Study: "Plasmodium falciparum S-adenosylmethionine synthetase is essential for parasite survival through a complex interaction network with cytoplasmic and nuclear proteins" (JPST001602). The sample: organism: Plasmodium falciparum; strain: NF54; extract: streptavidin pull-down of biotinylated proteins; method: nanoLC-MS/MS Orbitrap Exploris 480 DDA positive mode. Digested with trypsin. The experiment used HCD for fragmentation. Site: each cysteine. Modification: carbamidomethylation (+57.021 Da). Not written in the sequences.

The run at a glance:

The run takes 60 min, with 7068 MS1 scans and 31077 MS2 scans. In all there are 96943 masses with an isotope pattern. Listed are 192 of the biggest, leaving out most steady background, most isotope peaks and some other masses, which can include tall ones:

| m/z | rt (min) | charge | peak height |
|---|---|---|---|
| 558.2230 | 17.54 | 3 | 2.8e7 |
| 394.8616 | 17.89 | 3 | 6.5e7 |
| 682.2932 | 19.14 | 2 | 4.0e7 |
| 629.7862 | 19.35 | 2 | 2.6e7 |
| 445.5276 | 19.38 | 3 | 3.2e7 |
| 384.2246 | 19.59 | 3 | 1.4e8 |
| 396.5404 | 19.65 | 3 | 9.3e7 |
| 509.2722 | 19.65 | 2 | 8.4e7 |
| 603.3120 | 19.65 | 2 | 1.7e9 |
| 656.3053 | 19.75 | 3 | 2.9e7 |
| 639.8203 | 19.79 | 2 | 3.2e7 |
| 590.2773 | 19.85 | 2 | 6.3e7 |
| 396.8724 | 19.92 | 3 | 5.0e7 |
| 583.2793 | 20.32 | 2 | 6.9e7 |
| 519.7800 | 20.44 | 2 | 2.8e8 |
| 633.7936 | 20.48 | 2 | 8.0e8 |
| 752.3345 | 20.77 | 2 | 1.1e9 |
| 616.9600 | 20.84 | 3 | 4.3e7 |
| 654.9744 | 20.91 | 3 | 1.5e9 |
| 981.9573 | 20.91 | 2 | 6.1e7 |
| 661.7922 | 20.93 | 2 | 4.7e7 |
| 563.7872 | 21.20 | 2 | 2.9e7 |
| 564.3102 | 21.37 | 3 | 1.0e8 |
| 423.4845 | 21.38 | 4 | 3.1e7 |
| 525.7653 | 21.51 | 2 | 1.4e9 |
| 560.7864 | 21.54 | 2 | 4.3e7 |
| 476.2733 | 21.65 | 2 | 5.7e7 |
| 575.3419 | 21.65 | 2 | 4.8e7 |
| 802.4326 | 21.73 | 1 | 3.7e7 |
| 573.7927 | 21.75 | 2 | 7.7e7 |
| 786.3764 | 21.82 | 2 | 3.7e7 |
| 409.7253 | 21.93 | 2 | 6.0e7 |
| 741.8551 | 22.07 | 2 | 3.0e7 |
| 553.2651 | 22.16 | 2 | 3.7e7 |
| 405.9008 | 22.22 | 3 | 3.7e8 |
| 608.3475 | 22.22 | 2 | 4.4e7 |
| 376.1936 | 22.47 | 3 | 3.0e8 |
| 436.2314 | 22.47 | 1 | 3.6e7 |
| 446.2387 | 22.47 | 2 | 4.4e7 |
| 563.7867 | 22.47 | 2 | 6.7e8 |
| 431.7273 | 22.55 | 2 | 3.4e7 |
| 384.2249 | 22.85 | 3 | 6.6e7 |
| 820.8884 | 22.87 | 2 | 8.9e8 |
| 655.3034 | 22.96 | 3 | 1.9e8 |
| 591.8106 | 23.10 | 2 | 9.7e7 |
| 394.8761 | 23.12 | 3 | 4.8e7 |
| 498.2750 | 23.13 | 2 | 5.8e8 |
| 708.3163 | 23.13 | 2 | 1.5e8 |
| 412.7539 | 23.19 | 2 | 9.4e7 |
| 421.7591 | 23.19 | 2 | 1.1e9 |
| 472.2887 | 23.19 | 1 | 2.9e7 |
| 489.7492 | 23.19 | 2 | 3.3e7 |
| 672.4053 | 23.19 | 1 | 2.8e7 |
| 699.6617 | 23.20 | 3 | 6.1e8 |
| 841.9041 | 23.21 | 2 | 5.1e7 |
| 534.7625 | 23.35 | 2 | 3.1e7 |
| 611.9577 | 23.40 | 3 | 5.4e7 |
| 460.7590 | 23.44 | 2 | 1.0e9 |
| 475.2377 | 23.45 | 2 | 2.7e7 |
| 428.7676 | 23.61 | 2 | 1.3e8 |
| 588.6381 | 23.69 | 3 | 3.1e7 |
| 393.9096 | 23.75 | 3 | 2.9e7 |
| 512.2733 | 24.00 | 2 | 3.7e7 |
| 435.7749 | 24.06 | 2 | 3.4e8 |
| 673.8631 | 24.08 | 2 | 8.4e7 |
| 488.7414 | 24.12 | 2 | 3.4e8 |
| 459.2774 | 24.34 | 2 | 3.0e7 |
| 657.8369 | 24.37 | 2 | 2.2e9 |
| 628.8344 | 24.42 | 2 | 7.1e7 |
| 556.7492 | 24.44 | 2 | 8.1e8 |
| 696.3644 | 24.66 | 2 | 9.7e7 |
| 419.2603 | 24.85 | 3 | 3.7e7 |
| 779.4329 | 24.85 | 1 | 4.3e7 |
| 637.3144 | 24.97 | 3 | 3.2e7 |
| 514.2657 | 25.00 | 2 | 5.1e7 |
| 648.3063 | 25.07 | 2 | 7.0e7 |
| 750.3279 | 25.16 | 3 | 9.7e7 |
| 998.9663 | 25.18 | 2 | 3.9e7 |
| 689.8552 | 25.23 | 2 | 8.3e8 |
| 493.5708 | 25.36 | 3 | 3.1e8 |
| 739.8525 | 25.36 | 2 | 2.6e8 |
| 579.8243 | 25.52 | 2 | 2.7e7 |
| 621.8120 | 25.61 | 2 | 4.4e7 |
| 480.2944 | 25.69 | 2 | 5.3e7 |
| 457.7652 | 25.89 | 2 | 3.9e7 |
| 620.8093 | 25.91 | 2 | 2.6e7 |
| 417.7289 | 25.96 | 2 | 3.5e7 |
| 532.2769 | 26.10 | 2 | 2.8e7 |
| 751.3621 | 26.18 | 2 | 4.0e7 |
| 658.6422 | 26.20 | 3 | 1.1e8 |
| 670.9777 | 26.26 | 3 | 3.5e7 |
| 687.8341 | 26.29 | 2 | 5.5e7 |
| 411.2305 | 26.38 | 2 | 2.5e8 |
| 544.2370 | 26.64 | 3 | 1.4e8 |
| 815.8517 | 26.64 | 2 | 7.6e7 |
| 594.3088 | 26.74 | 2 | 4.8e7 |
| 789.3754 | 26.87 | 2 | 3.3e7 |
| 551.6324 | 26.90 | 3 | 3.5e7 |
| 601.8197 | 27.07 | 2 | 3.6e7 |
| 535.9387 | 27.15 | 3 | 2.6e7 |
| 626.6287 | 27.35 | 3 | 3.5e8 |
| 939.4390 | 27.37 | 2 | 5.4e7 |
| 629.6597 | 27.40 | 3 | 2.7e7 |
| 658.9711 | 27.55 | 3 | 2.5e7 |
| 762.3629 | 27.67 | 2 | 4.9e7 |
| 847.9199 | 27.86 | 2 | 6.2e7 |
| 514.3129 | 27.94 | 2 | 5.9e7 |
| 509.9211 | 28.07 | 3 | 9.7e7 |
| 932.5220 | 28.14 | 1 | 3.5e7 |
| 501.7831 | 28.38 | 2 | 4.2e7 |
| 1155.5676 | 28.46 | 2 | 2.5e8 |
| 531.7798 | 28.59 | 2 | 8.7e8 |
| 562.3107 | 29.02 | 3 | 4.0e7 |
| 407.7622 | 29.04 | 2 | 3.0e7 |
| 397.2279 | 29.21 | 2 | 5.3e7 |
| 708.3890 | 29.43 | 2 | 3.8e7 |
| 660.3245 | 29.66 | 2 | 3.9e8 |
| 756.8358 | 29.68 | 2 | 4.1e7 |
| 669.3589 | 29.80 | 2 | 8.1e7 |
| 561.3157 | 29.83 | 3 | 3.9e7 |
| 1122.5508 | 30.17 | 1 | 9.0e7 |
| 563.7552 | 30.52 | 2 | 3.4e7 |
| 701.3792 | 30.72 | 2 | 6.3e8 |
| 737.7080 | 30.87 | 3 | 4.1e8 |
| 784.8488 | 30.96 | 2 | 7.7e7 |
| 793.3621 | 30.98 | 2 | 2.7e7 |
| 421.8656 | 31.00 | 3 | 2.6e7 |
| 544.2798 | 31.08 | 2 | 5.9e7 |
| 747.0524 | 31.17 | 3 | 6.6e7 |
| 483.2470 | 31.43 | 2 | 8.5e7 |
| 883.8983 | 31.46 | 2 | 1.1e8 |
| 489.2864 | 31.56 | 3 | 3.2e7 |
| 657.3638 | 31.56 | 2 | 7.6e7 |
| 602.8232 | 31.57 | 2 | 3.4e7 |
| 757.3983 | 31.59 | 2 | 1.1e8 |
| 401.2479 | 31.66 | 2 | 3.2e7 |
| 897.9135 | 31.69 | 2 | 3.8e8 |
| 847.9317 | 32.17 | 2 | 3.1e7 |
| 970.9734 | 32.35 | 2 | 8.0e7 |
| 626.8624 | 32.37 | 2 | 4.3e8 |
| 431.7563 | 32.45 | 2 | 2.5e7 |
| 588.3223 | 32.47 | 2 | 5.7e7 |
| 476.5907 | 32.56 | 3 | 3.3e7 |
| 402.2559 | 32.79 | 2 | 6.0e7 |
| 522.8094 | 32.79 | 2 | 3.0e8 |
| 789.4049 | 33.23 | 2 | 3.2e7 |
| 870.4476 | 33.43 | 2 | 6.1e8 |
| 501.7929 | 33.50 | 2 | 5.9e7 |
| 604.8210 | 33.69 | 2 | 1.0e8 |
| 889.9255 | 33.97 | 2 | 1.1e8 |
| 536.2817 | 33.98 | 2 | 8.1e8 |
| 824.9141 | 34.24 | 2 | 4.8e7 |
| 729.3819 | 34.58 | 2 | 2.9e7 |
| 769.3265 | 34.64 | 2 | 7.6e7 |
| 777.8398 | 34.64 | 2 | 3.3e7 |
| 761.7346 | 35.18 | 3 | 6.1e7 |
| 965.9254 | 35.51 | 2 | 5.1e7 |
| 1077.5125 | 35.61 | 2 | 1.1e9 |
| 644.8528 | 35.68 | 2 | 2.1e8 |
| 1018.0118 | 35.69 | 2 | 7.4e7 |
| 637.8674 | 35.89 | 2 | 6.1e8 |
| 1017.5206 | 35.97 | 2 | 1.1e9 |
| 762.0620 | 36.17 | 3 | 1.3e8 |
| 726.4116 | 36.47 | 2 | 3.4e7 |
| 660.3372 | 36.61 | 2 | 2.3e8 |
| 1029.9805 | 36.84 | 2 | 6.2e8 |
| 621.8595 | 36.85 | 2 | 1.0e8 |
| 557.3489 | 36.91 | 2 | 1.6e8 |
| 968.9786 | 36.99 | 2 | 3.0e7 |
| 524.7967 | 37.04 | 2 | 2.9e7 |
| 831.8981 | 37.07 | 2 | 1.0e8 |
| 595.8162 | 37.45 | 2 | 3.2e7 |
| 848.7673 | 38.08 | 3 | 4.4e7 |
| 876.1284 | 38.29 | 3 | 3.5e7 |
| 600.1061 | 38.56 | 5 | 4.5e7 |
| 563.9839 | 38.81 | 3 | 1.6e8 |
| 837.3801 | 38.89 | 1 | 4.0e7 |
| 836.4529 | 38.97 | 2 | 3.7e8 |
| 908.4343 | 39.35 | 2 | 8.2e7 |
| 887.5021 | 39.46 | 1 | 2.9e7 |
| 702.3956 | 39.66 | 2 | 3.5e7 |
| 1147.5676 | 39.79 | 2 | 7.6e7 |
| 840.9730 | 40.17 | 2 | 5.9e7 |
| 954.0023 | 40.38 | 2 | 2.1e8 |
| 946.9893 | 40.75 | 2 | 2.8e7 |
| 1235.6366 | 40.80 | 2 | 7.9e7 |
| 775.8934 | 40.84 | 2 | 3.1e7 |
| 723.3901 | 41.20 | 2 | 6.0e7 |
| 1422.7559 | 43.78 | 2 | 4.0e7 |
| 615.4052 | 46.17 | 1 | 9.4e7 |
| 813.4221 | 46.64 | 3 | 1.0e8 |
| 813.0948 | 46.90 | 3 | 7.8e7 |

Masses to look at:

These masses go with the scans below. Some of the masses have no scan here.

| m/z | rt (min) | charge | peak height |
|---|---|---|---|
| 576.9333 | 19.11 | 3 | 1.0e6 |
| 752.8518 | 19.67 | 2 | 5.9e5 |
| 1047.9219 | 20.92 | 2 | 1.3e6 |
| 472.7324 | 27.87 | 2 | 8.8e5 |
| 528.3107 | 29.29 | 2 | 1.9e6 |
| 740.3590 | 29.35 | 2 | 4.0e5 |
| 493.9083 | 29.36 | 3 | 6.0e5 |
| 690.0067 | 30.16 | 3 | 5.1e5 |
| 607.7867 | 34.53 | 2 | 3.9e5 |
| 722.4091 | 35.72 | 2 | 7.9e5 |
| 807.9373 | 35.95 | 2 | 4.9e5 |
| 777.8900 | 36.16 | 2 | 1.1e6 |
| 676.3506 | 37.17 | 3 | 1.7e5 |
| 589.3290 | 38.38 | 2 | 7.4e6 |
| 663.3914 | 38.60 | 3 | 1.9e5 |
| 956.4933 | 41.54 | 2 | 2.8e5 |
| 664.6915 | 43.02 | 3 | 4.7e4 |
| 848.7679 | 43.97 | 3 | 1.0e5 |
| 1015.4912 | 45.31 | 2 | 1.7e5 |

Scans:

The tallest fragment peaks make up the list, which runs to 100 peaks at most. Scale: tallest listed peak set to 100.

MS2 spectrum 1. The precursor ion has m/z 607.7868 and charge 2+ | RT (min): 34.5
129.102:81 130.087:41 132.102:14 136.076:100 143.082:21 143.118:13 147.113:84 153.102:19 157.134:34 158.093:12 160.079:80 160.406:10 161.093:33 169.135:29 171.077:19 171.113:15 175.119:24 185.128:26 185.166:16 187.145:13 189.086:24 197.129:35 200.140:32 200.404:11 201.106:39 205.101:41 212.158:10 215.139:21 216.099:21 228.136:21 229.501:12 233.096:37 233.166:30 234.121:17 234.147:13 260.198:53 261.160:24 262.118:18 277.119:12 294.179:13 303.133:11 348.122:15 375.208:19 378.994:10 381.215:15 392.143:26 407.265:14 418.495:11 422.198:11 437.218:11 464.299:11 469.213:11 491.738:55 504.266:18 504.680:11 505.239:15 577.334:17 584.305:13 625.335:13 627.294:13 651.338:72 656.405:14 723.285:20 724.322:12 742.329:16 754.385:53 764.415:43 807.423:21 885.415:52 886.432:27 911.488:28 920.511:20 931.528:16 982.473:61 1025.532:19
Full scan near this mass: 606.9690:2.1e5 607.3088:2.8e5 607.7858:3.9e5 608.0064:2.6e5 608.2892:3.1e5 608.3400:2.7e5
Ranked matches:
#1 MTPMESMFLK [high]
Ions assigned:
147.113 y1
260.198 y2
407.265 y3
625.335 y5
754.385 y6
885.415 y7
982.473 y8
491.738 y8²⁺
233.096 b2
129.102 y1-H2O
130.087 y1-NH3
205.101 a2
348.122 int. MES
723.285 int. PMESMF

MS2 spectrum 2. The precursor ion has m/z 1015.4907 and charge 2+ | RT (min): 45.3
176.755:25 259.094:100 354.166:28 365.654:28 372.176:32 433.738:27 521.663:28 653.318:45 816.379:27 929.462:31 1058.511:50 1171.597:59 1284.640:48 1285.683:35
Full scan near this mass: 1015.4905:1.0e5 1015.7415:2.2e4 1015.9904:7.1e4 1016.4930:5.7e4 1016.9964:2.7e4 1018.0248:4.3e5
Ranked matches:
#1 EEIMNEIIEIYEYDVK [fairly high]
Ions assigned:
653.318 y5
816.379 y6
929.462 y7
1058.511 y8
1171.597 y9
259.094 b2
372.176 b3
354.166 b3-H2O

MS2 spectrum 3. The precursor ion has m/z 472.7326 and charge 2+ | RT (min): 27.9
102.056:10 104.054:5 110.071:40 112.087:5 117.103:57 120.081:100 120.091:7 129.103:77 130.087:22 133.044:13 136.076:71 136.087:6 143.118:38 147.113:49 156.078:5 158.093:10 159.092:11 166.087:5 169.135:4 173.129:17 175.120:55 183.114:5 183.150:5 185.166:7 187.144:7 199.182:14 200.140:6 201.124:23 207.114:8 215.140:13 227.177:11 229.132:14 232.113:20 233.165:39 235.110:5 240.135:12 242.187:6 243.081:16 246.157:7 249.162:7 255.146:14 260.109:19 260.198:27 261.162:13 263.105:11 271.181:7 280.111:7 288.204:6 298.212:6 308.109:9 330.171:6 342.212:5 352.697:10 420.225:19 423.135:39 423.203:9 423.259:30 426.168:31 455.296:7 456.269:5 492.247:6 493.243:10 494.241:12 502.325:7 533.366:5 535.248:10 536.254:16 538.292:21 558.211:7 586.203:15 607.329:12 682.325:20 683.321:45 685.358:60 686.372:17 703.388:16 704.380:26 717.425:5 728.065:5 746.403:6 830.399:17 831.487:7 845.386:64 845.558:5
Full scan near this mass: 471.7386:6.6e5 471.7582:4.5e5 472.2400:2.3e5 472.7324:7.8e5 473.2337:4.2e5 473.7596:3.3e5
Ranked matches:
#1 VCFDYLK [high]
Ions assigned:
147.113 y1
260.198 y2
423.259 y3
538.292 y4
685.358 y5
845.386 y6
423.203 y6²⁺
260.109 b2
129.103 y1-H2O
130.087 y1-NH3
242.187 y2-H2O
232.113 a2
423.135 int. CFD
426.168 int. FDY
586.203 int. CFDY
120.081 imm. F
133.044 imm. C(cam)
136.076 imm. Y

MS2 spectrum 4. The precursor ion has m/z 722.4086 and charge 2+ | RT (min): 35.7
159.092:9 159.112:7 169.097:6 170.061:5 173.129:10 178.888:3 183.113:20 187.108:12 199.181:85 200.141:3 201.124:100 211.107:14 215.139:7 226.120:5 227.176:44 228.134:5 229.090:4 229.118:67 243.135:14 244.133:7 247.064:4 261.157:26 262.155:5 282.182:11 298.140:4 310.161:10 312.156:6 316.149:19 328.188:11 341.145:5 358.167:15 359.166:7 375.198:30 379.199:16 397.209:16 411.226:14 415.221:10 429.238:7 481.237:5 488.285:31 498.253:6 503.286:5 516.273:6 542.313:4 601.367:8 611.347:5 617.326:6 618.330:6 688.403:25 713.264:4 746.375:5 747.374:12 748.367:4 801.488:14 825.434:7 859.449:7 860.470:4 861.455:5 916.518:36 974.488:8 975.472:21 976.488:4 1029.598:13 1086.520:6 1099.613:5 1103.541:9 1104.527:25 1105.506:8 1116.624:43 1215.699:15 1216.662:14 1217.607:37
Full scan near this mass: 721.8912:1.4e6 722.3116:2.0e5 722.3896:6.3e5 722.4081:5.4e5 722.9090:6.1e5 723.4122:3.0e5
Ranked matches:
#1 EVVSLDLSIINNK [high]
Ions assigned:
261.157 y2
375.198 y3
488.285 y4
601.367 y5
688.403 y6
801.488 y7
916.518 y8
1029.598 y9
1116.624 y10
1215.699 y11
229.118 b2
328.188 b3
415.221 b4
244.133 y2-NH3
1099.613 y10-NH3
211.107 b2-H2O
397.209 b4-H2O
825.434 b8-H2O
201.124 a2
159.112 int. VS-CO
169.097 int. VS-H2O
187.108 int. VS
200.141 int. IN-CO
228.134 int. IN
298.140 int. SLD-H2O
316.149 int. SLD
429.238 int. SLDL
Likely also present: LILEDIENEINK (2+, m/z 721.89): b2 227.176, y4 503.286, y5 617.326, y6 746.375, y8 974.488

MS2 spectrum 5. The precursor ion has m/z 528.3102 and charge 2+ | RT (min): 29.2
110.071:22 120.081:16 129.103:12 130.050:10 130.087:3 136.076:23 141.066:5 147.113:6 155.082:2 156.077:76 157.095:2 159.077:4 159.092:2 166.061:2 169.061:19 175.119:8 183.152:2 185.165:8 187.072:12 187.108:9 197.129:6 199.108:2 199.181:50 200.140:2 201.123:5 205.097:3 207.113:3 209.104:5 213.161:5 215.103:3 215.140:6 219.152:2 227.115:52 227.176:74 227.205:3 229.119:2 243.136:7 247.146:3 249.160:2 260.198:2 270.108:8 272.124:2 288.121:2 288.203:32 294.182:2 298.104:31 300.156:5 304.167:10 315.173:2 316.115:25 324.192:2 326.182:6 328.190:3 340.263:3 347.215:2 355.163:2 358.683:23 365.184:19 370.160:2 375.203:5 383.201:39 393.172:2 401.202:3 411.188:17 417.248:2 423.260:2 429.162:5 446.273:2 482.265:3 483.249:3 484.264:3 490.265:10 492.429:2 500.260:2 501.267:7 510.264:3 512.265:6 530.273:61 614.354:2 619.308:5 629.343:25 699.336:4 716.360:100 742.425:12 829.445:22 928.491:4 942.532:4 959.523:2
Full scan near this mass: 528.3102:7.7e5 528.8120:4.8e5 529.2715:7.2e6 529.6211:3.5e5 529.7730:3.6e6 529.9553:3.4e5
Ranked matches:
#1 ILIPESDLR [high]
Ions assigned:
175.119 y1
288.203 y2
490.265 y4
619.308 y5
716.360 y6
358.683 y6²⁺
829.445 y7
942.532 y8
227.176 b2
340.263 b3
699.336 y6-NH3
199.181 a2
429.162 int. PESD

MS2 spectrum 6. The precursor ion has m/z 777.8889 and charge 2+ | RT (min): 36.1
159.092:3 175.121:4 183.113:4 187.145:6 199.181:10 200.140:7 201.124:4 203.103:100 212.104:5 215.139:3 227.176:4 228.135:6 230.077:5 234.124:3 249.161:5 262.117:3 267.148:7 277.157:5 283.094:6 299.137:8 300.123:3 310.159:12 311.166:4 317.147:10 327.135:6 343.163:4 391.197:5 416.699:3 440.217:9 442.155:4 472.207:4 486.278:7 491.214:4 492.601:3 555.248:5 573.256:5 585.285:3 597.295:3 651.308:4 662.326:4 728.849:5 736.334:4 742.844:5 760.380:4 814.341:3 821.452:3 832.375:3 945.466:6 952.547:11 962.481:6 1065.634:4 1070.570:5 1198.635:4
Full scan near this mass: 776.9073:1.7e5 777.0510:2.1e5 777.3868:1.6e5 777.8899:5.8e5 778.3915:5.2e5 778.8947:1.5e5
Ranked matches:
#1 LLDNETLYYLNPS [medium]
Ions assigned:
203.103 y2
317.147 y3
227.176 b2
585.285 b5
962.481 b8
299.137 y3-H2O
300.123 y3-NH3
945.466 b8-NH3
199.181 a2
187.145 int. TL-CO
200.140 int. LN-CO
212.104 int. NP
215.139 int. TL
228.135 int. LN
230.077 int. DN
249.161 int. LY-CO
277.157 int. LY
327.135 int. YY
343.163 int. LDN
391.197 int. YLN
440.217 int. LYY
472.207 int. LDNE

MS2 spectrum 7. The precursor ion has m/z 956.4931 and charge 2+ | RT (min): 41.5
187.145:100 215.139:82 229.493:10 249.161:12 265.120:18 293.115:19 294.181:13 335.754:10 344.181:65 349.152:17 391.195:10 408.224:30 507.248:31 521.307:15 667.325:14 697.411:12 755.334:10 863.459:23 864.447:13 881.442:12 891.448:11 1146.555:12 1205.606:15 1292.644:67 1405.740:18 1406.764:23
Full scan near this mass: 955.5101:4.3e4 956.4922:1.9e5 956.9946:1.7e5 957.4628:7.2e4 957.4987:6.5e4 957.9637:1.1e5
Ranked matches:
#1 TLEYISDNLNDLINFK [high]
Ions assigned:
294.181 y2
408.224 y3
521.307 y4
863.459 y7
1205.606 y10
1292.644 y11
1405.740 y12
215.139 b2
344.181 b3
507.248 b4
391.195 y3-NH3
187.145 a2
265.120 int. EY-CO
293.115 int. EY

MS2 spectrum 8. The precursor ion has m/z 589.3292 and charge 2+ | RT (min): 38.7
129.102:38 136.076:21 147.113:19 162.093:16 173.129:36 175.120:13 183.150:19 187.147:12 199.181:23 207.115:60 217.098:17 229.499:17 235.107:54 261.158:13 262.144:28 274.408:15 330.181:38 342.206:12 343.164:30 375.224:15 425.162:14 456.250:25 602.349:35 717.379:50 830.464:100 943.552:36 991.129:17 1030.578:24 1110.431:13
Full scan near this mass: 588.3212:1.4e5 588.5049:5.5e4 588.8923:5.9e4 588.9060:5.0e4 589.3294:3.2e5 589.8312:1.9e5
Ranked matches:
#1 FSILDNIIDK [high]
Ions assigned:
147.113 y1
262.144 y2
375.224 y3
602.349 y5
717.379 y6
830.464 y7
943.552 y8
1030.578 y9
235.107 b2
129.102 y1-H2O
217.098 b2-H2O
330.181 b3-H2O
207.115 a2
342.206 int. ILD
343.164 int. LDN
456.250 int. ILDN

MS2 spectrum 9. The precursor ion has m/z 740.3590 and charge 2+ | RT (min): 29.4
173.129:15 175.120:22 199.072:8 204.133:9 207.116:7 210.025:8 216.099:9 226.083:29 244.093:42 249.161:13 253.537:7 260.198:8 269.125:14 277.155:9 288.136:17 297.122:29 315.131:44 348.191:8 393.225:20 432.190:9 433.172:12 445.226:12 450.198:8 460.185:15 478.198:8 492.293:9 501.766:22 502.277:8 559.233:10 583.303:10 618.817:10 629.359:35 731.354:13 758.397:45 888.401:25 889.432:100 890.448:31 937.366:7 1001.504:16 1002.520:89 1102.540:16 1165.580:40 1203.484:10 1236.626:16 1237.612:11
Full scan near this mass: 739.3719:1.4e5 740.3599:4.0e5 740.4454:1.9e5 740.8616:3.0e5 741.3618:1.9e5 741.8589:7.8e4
Ranked matches:
#1 ENAYLMEHVFAR [high]
Ions assigned:
175.120 y1
393.225 y3
492.293 y4
629.359 y5
758.397 y6
889.432 y7
445.226 y7²⁺
1002.520 y8
501.766 y8²⁺
1165.580 y9
583.303 y9²⁺
1236.626 y10
618.817 y10²⁺
244.093 b2
315.131 b3
478.198 b4
226.083 b2-H2O
297.122 b3-H2O
460.185 b4-H2O
216.099 a2
450.198 a4
731.354 parent-H2O²⁺
249.161 int. YL-CO
277.155 int. YL
348.191 int. AYL

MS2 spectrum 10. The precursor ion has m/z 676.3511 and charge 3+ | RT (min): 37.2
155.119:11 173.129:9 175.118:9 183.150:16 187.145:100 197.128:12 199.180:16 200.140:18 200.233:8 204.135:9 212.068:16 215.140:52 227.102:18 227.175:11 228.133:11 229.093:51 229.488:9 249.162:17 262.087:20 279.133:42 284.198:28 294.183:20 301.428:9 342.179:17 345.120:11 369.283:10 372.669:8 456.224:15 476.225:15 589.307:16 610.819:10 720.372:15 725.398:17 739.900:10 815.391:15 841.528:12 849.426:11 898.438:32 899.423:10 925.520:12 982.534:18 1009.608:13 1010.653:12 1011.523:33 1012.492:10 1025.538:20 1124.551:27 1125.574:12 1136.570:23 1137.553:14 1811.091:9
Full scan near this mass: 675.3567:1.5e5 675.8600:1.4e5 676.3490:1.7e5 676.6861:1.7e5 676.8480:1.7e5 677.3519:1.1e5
Ranked matches:
#1 NM[+15.9949]TIIPEMVGSIVAVHN[+0.9840]GK [medium]
Ions assigned:
204.135 y2
456.224 y4
725.398 y7
925.520 y9
982.534 y10
262.087 b2
476.225 b4
589.307 b5
815.391 b7
345.120 b3-H2O
1125.574 b11-CH4SO

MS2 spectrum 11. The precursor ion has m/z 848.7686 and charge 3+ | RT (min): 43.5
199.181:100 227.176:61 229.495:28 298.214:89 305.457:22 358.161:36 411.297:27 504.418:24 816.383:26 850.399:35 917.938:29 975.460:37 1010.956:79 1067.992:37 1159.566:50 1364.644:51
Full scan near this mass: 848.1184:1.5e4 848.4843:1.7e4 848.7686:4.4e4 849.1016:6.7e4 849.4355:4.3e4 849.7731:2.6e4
Ranked matches: unknown

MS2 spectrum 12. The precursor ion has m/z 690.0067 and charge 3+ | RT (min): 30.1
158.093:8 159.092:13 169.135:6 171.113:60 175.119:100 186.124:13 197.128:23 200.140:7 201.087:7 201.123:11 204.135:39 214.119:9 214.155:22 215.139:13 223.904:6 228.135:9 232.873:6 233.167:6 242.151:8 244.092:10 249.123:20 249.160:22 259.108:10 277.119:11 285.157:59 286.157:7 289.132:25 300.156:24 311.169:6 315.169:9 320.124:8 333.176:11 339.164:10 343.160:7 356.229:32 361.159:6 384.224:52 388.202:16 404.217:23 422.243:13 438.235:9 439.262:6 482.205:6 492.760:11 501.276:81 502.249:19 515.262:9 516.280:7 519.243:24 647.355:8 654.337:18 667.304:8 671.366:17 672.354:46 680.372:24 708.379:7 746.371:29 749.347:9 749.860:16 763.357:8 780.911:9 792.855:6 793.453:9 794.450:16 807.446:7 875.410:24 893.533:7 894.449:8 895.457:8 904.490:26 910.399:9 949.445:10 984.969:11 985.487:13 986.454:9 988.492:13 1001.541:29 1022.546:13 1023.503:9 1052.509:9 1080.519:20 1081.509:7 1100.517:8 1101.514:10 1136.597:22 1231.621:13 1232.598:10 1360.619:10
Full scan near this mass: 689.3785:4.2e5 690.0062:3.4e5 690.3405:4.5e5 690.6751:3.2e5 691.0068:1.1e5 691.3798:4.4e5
Ranked matches:
#1 VAELASHEGWLENIDAEGK [high]
Ions assigned:
204.135 y2
333.176 y3
404.217 y4
519.243 y5
746.371 y7
875.410 y8
988.492 y9
1360.619 y12
749.347 y13²⁺
792.855 y14²⁺
949.445 y17²⁺
984.969 y18²⁺
171.113 b2
300.156 b3
708.379 b7
894.449 b9
1080.519 b10
186.124 y2-H2O
315.169 y3-H2O
680.372 a7
343.160 int. NID
159.092 imm. W
895.457 b9 M+1

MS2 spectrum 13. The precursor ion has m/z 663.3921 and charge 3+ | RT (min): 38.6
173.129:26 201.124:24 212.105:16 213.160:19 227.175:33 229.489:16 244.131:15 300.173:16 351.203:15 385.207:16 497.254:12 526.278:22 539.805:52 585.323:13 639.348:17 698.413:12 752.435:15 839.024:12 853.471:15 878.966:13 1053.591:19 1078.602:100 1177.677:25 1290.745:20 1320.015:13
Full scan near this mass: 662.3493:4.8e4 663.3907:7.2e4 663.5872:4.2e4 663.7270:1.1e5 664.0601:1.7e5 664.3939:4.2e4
Ranked matches:
#1 LSN[+0.9840]GVLIIVPQTLIHNQK [fairly high]
Ions assigned:
526.278 y4
639.348 y5
752.435 y6
1078.602 y9
539.805 y9²⁺
1177.677 y10
1290.745 y11
201.124 b2
585.323 b6
698.413 b7
173.129 a2
213.160 int. VL
227.175 int. LI
385.207 int. N[+0.9840]GVL

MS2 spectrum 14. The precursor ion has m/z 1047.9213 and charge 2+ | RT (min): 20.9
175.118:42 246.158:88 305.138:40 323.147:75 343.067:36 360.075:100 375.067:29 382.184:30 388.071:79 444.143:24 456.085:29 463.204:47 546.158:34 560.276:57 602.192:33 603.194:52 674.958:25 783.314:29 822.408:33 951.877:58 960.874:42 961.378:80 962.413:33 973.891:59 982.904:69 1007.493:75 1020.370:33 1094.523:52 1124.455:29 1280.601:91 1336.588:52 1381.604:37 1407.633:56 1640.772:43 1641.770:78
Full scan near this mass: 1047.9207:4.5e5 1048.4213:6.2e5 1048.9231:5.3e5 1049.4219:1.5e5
Ranked matches: none found

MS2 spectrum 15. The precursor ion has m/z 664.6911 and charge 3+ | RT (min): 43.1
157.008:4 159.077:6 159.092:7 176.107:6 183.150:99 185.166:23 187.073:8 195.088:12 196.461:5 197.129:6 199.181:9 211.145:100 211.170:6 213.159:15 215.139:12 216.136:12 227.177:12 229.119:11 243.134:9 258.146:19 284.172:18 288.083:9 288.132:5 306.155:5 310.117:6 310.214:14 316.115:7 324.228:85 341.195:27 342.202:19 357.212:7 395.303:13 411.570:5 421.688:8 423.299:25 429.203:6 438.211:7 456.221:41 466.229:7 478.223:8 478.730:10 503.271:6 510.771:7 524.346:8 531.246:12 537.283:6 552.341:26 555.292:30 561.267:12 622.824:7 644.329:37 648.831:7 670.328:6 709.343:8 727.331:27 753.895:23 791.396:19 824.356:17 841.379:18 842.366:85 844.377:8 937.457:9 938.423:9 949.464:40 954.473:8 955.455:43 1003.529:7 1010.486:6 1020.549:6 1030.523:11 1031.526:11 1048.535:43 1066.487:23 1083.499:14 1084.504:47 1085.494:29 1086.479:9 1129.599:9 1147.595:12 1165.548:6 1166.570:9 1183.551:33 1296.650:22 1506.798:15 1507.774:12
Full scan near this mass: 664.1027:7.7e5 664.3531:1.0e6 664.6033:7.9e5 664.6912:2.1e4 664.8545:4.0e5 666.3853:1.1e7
Ranked matches:
#1 EKVQDIEDEPILPEIPK [fairly high]
Ions assigned:
1507.774 y13
258.146 b2
357.212 b3
1086.479 b9
1183.551 b10
1296.650 b11
648.831 b11²⁺
1506.798 b13
753.895 b13²⁺
1165.548 b10-H2O

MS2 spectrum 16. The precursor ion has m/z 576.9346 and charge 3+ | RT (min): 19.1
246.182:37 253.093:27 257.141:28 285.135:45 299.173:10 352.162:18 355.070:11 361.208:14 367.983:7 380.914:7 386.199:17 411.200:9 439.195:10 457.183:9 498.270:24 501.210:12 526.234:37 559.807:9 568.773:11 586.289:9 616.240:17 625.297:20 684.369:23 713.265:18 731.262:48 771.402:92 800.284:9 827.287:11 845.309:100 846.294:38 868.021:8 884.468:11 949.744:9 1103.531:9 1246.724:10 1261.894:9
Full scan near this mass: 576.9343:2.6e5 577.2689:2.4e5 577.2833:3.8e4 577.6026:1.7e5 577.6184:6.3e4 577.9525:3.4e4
Ranked matches:
#1 HFTDDDNISSVHDVK [high]
Ions assigned:
246.182 y2
361.208 y3
498.270 y4
299.173 y5²⁺
684.369 y6
771.402 y7
386.199 y7²⁺
285.135 b2
501.210 b4
616.240 b5
731.262 b6
845.309 b7
713.265 b6-H2O
827.287 b7-H2O
257.141 a2
253.093 int. HD
352.162 int. VHD
411.200 int. SSVH
439.195 int. SVHD

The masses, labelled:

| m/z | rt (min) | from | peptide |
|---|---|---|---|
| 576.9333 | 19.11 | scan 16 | HFTDDDNISSVHDVK |
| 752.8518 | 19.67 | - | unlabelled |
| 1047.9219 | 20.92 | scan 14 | unlabelled |
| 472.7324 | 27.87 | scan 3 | VCFDYLK |
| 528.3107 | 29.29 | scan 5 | ILIPESDLR |
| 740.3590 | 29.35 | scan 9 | ENAYLMEHVFAR |
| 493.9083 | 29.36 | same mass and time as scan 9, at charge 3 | ENAYLMEHVFAR |
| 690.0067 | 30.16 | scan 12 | VAELASHEGWLENIDAEGK |
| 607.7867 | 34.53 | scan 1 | MTPMESMFLK |
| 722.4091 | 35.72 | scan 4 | EVVSLDLSIINNK |
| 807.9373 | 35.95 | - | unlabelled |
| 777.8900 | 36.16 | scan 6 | LLDNETLYYLNPS (uncertain) |
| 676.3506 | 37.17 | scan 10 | NM[+15.9949]TIIPEMVGSIVAVHN[+0.9840]GK (uncertain) |
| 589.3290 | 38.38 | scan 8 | FSILDNIIDK |
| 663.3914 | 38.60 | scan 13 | LSN[+0.9840]GVLIIVPQTLIHNQK |
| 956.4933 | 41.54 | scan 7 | TLEYISDNLNDLINFK |
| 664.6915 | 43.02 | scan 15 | EKVQDIEDEPILPEIPK |
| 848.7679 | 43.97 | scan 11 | unlabelled |
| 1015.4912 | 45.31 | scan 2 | EEIMNEIIEIYEYDVK |